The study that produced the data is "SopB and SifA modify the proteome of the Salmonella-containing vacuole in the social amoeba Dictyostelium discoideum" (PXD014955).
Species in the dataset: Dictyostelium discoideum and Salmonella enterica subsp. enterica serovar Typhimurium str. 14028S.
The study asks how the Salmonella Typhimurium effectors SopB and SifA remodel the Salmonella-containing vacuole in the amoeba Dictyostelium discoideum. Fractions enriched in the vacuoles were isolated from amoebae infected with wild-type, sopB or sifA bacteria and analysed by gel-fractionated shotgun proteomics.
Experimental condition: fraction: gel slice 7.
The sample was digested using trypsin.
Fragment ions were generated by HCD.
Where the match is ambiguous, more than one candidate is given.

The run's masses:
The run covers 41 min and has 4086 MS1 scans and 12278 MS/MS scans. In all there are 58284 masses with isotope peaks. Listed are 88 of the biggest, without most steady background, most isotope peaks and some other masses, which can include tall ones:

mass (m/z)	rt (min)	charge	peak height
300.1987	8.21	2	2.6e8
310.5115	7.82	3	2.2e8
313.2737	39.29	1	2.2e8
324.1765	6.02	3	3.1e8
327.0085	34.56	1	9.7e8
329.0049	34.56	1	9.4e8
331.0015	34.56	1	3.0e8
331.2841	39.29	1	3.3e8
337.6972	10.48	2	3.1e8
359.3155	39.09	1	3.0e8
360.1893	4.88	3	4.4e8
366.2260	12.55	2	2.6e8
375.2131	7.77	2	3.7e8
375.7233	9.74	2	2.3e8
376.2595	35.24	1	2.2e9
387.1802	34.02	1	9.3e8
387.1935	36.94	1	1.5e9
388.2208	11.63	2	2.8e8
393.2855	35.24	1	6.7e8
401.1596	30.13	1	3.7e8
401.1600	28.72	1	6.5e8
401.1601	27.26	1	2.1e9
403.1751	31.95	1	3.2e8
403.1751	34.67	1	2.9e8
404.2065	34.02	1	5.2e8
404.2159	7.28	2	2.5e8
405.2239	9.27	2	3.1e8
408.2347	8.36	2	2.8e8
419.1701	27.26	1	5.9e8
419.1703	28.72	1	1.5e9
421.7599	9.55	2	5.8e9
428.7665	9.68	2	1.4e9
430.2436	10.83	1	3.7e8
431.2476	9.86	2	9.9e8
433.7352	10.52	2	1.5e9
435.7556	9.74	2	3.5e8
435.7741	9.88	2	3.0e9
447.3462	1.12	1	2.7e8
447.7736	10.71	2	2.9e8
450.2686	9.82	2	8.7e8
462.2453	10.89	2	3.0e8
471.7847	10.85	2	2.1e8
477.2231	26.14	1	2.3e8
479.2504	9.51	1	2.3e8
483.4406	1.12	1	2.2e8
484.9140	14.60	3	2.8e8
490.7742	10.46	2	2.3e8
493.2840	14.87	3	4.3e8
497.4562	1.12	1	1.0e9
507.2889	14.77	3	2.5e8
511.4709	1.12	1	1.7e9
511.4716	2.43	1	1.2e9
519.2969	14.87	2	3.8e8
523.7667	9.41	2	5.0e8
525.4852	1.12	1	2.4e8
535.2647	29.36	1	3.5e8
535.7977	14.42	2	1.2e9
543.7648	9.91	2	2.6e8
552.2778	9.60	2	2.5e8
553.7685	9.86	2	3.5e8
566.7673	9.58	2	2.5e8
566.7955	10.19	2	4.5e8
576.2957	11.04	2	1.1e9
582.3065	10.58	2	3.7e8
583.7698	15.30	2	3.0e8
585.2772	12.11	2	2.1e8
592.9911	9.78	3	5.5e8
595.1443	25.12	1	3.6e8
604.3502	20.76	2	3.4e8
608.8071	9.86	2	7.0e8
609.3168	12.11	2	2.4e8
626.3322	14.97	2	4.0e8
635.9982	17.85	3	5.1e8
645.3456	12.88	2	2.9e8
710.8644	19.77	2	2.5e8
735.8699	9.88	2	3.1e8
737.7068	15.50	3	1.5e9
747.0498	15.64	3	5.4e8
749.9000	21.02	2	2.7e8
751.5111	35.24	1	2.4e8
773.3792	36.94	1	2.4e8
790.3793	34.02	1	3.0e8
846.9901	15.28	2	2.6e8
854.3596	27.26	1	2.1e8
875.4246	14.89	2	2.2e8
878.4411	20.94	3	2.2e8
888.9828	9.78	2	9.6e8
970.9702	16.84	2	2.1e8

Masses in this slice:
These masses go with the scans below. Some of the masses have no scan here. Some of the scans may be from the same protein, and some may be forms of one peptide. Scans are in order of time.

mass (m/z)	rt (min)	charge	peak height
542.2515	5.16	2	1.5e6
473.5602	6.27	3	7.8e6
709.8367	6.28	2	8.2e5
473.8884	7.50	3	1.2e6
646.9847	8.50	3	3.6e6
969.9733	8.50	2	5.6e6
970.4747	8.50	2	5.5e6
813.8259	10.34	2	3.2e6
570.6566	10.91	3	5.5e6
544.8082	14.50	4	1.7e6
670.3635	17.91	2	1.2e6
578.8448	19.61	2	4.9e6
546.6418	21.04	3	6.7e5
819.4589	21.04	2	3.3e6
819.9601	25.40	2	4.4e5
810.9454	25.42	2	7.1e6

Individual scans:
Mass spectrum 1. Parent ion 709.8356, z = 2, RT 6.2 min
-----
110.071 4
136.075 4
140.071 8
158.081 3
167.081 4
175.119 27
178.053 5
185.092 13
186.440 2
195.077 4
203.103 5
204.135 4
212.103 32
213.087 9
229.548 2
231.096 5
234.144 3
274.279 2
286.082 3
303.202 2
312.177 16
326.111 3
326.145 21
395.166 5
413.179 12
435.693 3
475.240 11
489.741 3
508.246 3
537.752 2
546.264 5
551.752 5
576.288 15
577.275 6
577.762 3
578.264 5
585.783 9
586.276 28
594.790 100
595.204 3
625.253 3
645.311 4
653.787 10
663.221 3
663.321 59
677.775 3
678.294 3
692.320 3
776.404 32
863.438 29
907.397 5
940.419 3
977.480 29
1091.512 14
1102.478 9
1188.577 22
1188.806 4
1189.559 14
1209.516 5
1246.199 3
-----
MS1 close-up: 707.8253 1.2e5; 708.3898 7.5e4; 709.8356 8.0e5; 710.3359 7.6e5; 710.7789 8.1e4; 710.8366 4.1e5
Peak labels: 175.119 y1 | 312.177 y2 | 475.240 y3 | 576.288 y4 | 663.321 y5 | 776.404 y6 | 863.438 y7 | 977.480 y8 | 1091.512 y9 | 546.264 y9^2 | 1188.577 y10 | 594.790 y10^2 | 645.311 y11^2 | 231.096 b2 | 537.752 y9-NH3^2 | 585.783 y10-H2O^2 | 586.276 y10-NH3^2 | 213.087 b2-H2O | 625.253 b6-H2O | 203.103 a2 | 212.103 internal PN | 326.145 internal PNN | 413.179 internal PNNS | 110.071 immonium H | 136.075 immonium Y
Proposed peptide: ETPNNSISTYHR (99%)

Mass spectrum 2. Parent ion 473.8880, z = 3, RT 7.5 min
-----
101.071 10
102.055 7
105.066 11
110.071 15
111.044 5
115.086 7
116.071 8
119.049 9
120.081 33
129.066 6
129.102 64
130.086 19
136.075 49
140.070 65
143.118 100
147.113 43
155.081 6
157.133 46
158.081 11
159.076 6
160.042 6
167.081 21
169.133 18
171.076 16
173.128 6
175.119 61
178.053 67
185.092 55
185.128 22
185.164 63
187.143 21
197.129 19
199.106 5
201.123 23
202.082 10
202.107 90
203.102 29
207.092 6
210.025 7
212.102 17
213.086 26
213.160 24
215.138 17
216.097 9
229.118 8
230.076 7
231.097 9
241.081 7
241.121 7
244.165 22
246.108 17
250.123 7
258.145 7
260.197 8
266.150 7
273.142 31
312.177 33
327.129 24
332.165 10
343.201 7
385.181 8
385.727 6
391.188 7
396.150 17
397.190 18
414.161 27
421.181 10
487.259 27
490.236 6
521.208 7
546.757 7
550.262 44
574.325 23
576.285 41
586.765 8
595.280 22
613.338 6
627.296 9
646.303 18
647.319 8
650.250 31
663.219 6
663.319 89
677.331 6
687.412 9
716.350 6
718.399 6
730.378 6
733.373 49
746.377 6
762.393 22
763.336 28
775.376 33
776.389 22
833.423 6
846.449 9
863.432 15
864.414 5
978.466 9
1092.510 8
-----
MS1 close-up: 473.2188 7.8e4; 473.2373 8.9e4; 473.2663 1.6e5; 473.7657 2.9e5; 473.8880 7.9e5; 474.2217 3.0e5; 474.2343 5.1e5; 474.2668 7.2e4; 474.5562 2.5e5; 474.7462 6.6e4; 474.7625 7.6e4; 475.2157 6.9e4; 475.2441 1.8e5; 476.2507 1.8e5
Compared with scan 1, the neutral mass is about 0.99 Da heavier. Shared peaks include that scan's b2, y1, y2, y4, y5 and y7. Moved by the same mass, divided by the ion's charge: that scan's y8 to 978.466, y9 to 1092.510, y9^2 to 546.757, y10^2 to 595.280.
Peak labels: 175.119 y1 | 312.177 y2 | 576.285 y4 | 663.319 y5 | 332.165 y5^2 | 863.432 y7 | 978.466 y8 | 1092.510 y9 | 546.757 y9^2 | 595.280 y10^2 | 397.190 y10^3 | 231.097 b2 | 646.303 y5-NH3 | 586.765 y10-NH3^2 | 213.086 b2-H2O | 102.055 a1 | 203.102 a2 | 327.129 internal PNN(+0.98) | 414.161 internal PNN(+0.98)S | 110.071 immonium H | 136.075 immonium Y
Proposed peptide: ETPNN(+0.98)SISTYHR (85%); alternatively ETPN(+0.98)NSISTYHR (15%)
The peaks do not settle the modification site.

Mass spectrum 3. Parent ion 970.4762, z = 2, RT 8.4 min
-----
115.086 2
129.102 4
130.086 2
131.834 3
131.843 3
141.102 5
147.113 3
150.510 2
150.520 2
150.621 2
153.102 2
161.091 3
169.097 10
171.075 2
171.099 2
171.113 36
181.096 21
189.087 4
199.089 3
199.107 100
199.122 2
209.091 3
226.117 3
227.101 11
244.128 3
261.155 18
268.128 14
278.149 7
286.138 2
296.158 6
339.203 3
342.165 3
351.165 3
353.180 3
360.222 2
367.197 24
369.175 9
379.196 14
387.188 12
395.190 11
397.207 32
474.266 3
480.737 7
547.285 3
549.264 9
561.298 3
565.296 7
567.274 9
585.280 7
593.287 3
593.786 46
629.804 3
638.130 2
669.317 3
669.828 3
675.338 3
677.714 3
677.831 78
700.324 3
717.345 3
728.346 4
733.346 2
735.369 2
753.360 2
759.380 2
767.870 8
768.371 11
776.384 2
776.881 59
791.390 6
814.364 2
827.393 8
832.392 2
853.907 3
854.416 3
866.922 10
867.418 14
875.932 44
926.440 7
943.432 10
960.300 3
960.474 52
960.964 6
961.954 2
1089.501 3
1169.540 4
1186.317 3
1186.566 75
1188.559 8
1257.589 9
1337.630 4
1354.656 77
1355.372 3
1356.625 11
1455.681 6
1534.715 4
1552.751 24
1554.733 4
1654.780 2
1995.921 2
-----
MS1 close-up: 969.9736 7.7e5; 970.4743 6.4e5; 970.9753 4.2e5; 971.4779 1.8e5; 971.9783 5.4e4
Peak labels: 147.113 y1 | 261.155 y2 | 360.222 y3 | 474.266 y4 | 561.298 y5 | 675.338 y6 | 776.384 y7 | 960.474 y9 | 480.737 y9^2 | 1089.501 y10 | 1186.566 y11 | 593.786 y11^2 | 1257.589 y12 | 1354.656 y13 | 677.831 y13^2 | 1455.681 y14 | 728.346 y14^2 | 1552.751 y15 | 776.881 y15^2 | 827.393 y16^2 | 875.932 y17^2 | 926.440 y18^2 | 189.087 b2 | 286.138 b3 | 387.188 b4 | 585.280 b6 | 129.102 y1-H2O | 130.086 y1-NH3 | 244.128 y2-NH3 | 943.432 y9-NH3 | 1169.540 y11-NH3 | 1337.630 y13-NH3 | 669.317 y13-NH3^2 | 767.870 y15-H2O^2 | 768.371 y15-NH3^2 | 866.922 y17-H2O^2 | 867.418 y17-NH3^2 | 171.075 b2-H2O | 268.128 b3-H2O | 369.175 b4-H2O | 567.274 b6-H2O | 735.369 b8-H2O | 161.091 a2 | 960.964 prec-H2O^2 | 141.102 internal PA-CO | 169.097 internal PA | 171.113 internal TP-CO | 181.096 internal TP-H2O | 199.107 internal TP | 209.091 internal PE-H2O | 227.101 internal PE | 278.149 internal PTP-H2O | 296.158 internal PTP | 367.197 internal PTPA | 395.190 internal PAPE | 397.207 internal TPTP | 565.296 internal PTPTPA | 593.287 internal PTPAPE
Proposed peptide: STPTPTPAPEPSTNSNVNK picked at isotope +1 (99%)

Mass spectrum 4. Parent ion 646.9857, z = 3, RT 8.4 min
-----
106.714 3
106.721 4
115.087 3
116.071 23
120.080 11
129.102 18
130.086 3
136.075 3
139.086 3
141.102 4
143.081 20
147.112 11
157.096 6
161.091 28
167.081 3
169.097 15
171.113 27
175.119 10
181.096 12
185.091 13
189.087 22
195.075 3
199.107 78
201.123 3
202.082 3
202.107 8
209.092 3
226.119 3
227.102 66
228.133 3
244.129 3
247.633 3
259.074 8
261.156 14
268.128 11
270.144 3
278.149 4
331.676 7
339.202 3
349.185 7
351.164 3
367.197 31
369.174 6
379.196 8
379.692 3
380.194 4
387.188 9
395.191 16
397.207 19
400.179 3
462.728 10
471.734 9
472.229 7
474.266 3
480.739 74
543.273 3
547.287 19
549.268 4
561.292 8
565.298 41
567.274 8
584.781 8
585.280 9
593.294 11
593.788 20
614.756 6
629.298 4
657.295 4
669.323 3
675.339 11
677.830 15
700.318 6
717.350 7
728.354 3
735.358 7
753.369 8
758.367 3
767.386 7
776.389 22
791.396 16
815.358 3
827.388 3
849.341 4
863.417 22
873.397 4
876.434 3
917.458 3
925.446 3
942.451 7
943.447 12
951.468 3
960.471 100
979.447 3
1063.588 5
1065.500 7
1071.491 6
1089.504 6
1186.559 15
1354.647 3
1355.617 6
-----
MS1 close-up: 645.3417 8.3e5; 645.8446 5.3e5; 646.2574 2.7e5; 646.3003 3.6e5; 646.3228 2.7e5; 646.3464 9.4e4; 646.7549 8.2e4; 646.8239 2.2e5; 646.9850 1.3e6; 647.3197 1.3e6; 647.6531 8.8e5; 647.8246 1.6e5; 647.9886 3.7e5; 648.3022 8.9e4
Peak labels: 147.112 y1 | 261.156 y2 | 474.266 y4 | 561.292 y5 | 675.339 y6 | 776.389 y7 | 863.417 y8 | 960.471 y9 | 480.739 y9^2 | 1089.504 y10 | 1186.559 y11 | 593.788 y11^2 | 629.298 y12^2 | 1354.647 y13 | 677.830 y13^2 | 728.354 y14^2 | 189.087 b2 | 387.188 b4 | 585.280 b6 | 753.369 b8 | 129.102 y1-H2O | 130.086 y1-NH3 | 244.129 y2-NH3 | 758.367 y7-H2O | 379.692 y7-H2O^2 | 942.451 y9-H2O | 943.447 y9-NH3 | 471.734 y9-H2O^2 | 472.229 y9-NH3^2 | 1071.491 y10-H2O | 584.781 y11-H2O^2 | 669.323 y13-NH3^2 | 917.458 y18-H2O^2 | 268.128 b3-H2O | 369.174 b4-H2O | 567.274 b6-H2O | 735.358 b8-H2O | 161.091 a2 | 141.102 internal PA-CO | 157.096 internal PS-CO | 167.081 internal PS-H2O | 169.097 internal PA | 171.113 internal TP-CO | 181.096 internal TP-H2O | 185.091 internal PS | 199.107 internal TP | 202.082 internal NS | 209.092 internal PE-H2O | 227.102 internal PE | 270.144 internal TPA | 367.197 internal PTPA | 395.191 internal PAPE | 397.207 internal TPTP | 400.179 internal PSTN | 565.298 internal PTPTPA | 593.294 internal PTPAPE
Proposed peptide: STPTPTPAPEPSTNSNVNK (99%)

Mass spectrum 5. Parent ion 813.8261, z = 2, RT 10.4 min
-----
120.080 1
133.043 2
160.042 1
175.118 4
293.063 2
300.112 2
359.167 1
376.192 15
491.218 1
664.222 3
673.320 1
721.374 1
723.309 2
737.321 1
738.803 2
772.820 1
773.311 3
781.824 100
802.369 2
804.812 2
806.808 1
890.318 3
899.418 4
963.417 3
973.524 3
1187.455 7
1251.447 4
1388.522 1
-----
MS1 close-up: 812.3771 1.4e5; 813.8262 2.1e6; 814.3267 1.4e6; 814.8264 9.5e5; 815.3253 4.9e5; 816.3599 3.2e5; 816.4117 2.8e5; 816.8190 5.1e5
Peak labels: 175.118 y1 | 376.192 y3 | 491.218 y4 | 737.321 y6 | 963.417 y8 | 664.222 b5 | 890.318 b7 | 1251.447 b10 | 359.167 y3-NH3 | 673.320 y6-CH4SO | 802.369 y7-CH4SO | 899.418 y8-CH4SO | 1187.455 b10-CH4SO | 1388.522 b12-CH4SO | 781.824 prec-CH4SO^2 | 804.812 prec-H2O^2 | 120.080 immonium F | 133.043 immonium C(cam)
Proposed peptide: C(+39.99)GFC(+57.02)RPEM(+15.99)VDSNR (35%)

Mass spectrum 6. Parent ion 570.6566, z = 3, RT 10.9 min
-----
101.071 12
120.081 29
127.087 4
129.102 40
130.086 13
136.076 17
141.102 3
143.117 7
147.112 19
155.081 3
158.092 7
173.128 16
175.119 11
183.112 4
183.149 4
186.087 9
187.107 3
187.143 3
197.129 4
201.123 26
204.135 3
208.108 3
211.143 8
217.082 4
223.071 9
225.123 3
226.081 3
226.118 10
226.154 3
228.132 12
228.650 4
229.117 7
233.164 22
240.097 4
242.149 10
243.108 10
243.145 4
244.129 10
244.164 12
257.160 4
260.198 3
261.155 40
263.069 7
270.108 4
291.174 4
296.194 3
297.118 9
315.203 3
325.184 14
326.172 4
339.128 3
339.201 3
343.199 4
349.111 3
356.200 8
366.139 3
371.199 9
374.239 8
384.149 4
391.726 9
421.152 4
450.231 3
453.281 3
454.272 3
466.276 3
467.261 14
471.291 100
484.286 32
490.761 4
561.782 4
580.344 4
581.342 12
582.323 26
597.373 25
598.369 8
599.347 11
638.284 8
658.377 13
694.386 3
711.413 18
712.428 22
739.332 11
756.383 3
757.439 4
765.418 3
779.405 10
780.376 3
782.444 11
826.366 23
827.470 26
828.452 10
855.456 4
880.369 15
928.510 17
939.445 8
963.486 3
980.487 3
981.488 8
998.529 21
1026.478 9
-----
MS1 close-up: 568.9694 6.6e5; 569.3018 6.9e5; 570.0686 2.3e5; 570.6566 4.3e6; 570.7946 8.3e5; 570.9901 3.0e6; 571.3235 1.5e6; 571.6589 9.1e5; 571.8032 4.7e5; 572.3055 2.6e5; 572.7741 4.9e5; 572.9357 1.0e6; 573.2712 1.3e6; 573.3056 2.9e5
Peak labels: 147.112 y1 | 261.155 y2 | 374.239 y3 | 471.291 y4 | 599.347 y5 | 712.428 y6 | 827.470 y7 | 928.510 y8 | 243.145 b2 | 371.199 b3 | 484.286 b4 | 597.373 b5 | 711.413 b6 | 782.444 b7 | 391.726 b7^2 | 998.529 b9 | 129.102 y1-H2O | 130.086 y1-NH3 | 244.129 y2-NH3 | 453.281 y4-H2O | 454.272 y4-NH3 | 582.323 y5-NH3 | 226.118 b2-NH3 | 466.276 b4-H2O | 467.261 b4-NH3 | 580.344 b5-NH3 | 694.386 b6-NH3 | 765.418 b7-NH3 | 981.488 b9-NH3 | 490.761 b9-H2O^2 | 158.092 internal NA-CO | 183.149 internal PL-CO | 186.087 internal NA | 201.123 internal DI-CO | 211.143 internal PL | 217.082 internal TD | 228.132 internal IN | 229.117 internal DI | 242.149 internal QI | 243.108 internal NQ | 325.184 internal PLN | 339.201 internal IQP | 101.071 immonium Q
Proposed peptide: KNQIINATDIQPLNK (99%)

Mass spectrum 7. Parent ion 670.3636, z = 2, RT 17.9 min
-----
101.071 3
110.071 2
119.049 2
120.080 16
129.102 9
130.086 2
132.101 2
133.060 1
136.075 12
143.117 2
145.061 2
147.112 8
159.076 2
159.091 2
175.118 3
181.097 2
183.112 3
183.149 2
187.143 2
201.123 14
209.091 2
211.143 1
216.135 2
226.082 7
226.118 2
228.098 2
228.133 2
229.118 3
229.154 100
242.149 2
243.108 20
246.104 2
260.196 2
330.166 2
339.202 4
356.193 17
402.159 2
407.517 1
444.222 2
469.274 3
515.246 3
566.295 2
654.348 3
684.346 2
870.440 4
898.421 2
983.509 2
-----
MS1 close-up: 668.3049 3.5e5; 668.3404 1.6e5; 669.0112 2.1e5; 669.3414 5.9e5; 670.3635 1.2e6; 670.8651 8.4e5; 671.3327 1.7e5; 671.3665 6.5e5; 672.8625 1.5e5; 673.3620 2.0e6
Peak labels: 132.101 y1 | 229.154 y2 | 243.108 b2 | 356.193 b3 | 469.274 b4 | 654.348 b6 | 870.440 b8 | 983.509 b9 | 211.143 y2-H2O | 339.202 y3-H2O | 226.082 b2-NH3 | 566.295 b5-NH3 | 201.123 internal DI-CO | 226.118 internal QP | 228.133 internal IN | 229.118 internal DI | 242.149 internal QI | 330.166 internal TDI | 402.159 internal NATD | 101.071 immonium Q
Proposed peptide: NQIINATDIQPL (99%)

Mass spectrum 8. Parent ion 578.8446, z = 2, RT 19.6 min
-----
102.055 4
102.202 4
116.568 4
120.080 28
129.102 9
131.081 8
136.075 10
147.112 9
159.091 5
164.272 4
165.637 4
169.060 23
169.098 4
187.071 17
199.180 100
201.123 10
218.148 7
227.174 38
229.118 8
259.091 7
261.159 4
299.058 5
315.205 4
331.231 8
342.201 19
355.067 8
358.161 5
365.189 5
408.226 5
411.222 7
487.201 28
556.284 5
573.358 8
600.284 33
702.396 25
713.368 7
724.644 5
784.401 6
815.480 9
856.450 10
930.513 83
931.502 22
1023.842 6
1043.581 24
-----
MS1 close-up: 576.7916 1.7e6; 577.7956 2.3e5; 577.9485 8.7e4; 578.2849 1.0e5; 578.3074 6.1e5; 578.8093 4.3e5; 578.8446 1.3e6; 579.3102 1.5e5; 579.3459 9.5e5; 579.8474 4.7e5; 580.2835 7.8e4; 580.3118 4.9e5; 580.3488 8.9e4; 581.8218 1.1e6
Peak labels: 147.112 y1 | 218.148 y2 | 331.231 y3 | 573.358 y5 | 702.396 y6 | 815.480 y7 | 930.513 y8 | 1043.581 y9 | 227.174 b2 | 342.201 b3 | 713.368 b6 | 129.102 y1-H2O | 201.123 y2-NH3 | 199.180 a2 | 229.118 internal LD | 259.091 internal EE | 358.161 internal DIE | 487.201 internal DIEE | 102.055 immonium E
Proposed peptide: ILDIEELIAK (99%)

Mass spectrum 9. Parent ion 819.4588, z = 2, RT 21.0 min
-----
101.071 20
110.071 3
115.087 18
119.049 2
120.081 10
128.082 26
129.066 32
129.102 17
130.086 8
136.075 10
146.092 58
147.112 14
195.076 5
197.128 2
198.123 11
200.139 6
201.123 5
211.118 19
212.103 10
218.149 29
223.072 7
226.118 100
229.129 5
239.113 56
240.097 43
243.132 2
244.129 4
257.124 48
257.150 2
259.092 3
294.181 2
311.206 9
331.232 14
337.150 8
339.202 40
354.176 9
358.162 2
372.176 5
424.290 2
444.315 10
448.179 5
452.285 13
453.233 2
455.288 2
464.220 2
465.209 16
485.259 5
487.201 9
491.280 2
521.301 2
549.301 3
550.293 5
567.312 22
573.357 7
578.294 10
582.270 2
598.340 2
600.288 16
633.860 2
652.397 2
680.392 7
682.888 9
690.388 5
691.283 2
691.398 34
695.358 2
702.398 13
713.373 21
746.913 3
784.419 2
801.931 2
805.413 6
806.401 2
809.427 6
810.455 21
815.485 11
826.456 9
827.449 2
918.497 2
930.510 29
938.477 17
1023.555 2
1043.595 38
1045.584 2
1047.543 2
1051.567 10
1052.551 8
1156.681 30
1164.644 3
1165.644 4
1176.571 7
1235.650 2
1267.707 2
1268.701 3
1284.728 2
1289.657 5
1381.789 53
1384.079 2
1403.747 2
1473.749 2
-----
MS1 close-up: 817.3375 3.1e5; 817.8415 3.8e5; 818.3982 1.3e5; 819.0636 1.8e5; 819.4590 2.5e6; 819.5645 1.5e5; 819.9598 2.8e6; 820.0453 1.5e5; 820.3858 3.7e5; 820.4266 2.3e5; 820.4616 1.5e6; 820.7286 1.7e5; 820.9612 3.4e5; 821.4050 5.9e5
Against scan 8, the neutral mass is about 481.23 Da heavier. Recurring here: scan 8's y1, y2, y3, y5, y6, y7, y8 and y9.
Peak labels: 147.112 y1 | 218.149 y2 | 331.232 y3 | 444.315 y4 | 573.357 y5 | 702.398 y6 | 815.485 y7 | 930.510 y8 | 1043.595 y9 | 1156.681 y10 | 1284.728 y11 | 1381.789 y12 | 691.398 y12^2 | 257.124 b2 | 354.176 b3 | 129.102 y1-H2O | 130.086 y1-NH3 | 200.139 y2-H2O | 201.123 y2-NH3 | 1267.707 y11-NH3 | 682.888 y12-NH3^2 | 746.913 y13-NH3^2 | 239.113 b2-H2O | 240.097 b2-NH3 | 337.150 b3-NH3 | 464.220 b4-H2O | 465.209 b4-NH3 | 578.294 b5-NH3 | 690.388 b6-H2O | 805.413 b7-H2O | 806.401 b7-NH3 | 918.497 b8-H2O | 1047.543 b9-H2O | 1403.747 b12-NH3 | 101.071 a1 | 229.129 a2 | 810.455 prec-H2O^2 | 198.123 internal QP-CO | 226.118 internal QP | 243.132 internal IE | 259.092 internal EE | 339.202 internal PQI | 358.162 internal DIE | 372.176 internal IEE | 452.285 internal PQIL | 455.288 internal ILDI | 485.259 internal IEEL | 487.201 internal DIEE | 567.312 internal PQILD | 680.392 internal PQILDI | 1268.701 y11-NH3 13C
Proposed peptide: QQPQILDIEELIAK (99%)

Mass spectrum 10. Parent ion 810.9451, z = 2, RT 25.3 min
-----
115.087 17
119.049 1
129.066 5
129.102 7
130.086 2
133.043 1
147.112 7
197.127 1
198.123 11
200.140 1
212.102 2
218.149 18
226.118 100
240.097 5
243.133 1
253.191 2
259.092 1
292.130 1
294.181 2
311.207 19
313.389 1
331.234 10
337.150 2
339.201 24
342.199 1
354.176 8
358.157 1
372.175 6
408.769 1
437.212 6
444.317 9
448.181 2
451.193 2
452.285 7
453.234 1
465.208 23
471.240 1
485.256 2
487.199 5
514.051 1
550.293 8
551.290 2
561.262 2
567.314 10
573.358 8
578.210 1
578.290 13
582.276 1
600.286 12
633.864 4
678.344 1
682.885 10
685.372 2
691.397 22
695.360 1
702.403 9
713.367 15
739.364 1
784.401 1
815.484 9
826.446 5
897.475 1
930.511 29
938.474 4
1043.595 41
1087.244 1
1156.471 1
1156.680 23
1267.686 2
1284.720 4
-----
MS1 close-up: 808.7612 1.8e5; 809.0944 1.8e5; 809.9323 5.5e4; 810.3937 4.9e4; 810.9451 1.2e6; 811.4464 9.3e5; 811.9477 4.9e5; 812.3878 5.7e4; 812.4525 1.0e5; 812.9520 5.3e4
Relative to scan 9, this peptide measures about 17.03 Da lighter. Shared peaks include that scan's y4, y5, y6, y7, y8, y9, y10 and y12^2. Shifted by that mass: that scan's b2 to 240.097, b3 to 337.150.
Peak labels: 147.112 y1 | 218.149 y2 | 331.234 y3 | 444.317 y4 | 573.358 y5 | 702.403 y6 | 815.484 y7 | 930.511 y8 | 1043.595 y9 | 1156.680 y10 | 691.397 y12^2 | 240.097 b2 | 337.150 b3 | 465.208 b4 | 578.290 b5 | 129.102 y1-H2O | 130.086 y1-NH3 | 200.140 y2-H2O | 685.372 y6-NH3 | 633.864 y11-H2O^2 | 682.885 y12-NH3^2 | 448.181 b4-NH3 | 561.262 b5-NH3 | 212.102 a2 | 437.212 a4 | 550.293 a5 | 198.123 internal QP-CO | 226.118 internal QP | 243.133 internal IE | 259.092 internal EE | 339.201 internal PQI | 342.199 internal ILD | 354.176 internal QPQ | 358.157 internal DIE | 372.175 internal IEE | 452.285 internal PQIL | 471.240 internal LDIE | 485.256 internal IEEL | 487.199 internal DIEE | 567.314 internal PQILD
Proposed peptide: (-17.03)-QQPQILDIEELIAK (99%)

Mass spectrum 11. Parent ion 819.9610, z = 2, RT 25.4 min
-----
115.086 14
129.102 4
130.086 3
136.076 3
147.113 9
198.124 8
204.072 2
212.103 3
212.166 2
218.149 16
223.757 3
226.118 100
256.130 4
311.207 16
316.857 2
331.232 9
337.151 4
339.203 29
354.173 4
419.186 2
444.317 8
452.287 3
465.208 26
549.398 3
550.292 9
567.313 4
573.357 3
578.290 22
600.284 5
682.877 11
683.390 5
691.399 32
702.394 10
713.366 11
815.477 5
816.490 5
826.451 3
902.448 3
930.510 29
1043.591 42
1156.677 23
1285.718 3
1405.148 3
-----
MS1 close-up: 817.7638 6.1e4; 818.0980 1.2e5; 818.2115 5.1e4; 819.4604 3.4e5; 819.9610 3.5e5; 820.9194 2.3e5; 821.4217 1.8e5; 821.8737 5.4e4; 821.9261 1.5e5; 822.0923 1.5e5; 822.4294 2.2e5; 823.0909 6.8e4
Peak labels: 147.113 y1 | 218.149 y2 | 331.232 y3 | 444.317 y4 | 573.357 y5 | 702.394 y6 | 815.477 y7 | 930.510 y8 | 1043.591 y9 | 1156.677 y10 | 691.399 y12^2 | 354.173 b3 | 129.102 y1-H2O | 130.086 y1-NH3 | 682.877 y12-NH3^2 | 337.151 b3-NH3 | 465.208 b4-NH3 | 578.290 b5-NH3 | 198.124 internal QP-CO | 226.118 internal QP | 339.203 internal PQI | 452.287 internal PQIL | 567.313 internal PQILD
Proposed peptide: QQPQILDIEELIAK picked at isotope +1 (99%)

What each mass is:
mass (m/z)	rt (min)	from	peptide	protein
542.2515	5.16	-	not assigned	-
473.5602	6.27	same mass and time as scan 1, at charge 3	ETPNNSISTYHR	Sucraseferredoxin-like family protein (Q55BP2)
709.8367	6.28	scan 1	ETPNNSISTYHR	Sucraseferredoxin-like family protein (Q55BP2)
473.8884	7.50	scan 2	ETPNN(+0.98)SISTYHR (site uncertain)	Sucraseferredoxin-like family protein (Q55BP2)
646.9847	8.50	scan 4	STPTPTPAPEPSTNSNVNK	Sucraseferredoxin-like family protein (Q55BP2)
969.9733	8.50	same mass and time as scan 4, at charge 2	STPTPTPAPEPSTNSNVNK	Sucraseferredoxin-like family protein (Q55BP2)
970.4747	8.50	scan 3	STPTPTPAPEPSTNSNVNK picked at isotope +1	Sucraseferredoxin-like family protein (Q55BP2)
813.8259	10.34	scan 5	C(+39.99)GFC(+57.02)RPEM(+15.99)VDSNR (only a guess)	Sucraseferredoxin-like family protein (Q55BP2), if the peptide is right
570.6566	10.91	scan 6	KNQIINATDIQPLNK	Sucraseferredoxin-like family protein (Q55BP2)
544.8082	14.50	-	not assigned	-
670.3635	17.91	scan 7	NQIINATDIQPL	Sucraseferredoxin-like family protein (Q55BP2)
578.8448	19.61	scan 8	ILDIEELIAK	Sucraseferredoxin-like family protein (Q55BP2)
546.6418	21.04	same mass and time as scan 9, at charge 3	QQPQILDIEELIAK	Sucraseferredoxin-like family protein (Q55BP2)
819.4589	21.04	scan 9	QQPQILDIEELIAK	Sucraseferredoxin-like family protein (Q55BP2)
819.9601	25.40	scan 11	QQPQILDIEELIAK picked at isotope +1	Sucraseferredoxin-like family protein (Q55BP2)
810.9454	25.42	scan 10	(-17.03)-QQPQILDIEELIAK	Sucraseferredoxin-like family protein (Q55BP2)

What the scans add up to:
- Scans 1, 2, 3, 4, 6, 7, 8, 9, 10 and 11: 6 peptides of Sucraseferredoxin-like family protein (DDB_G0270420, Q55BP2). These scans cover residues 51-69, 73-86, 100-111 and 151-165 of its 321 residues. Scan 5 may belong here too.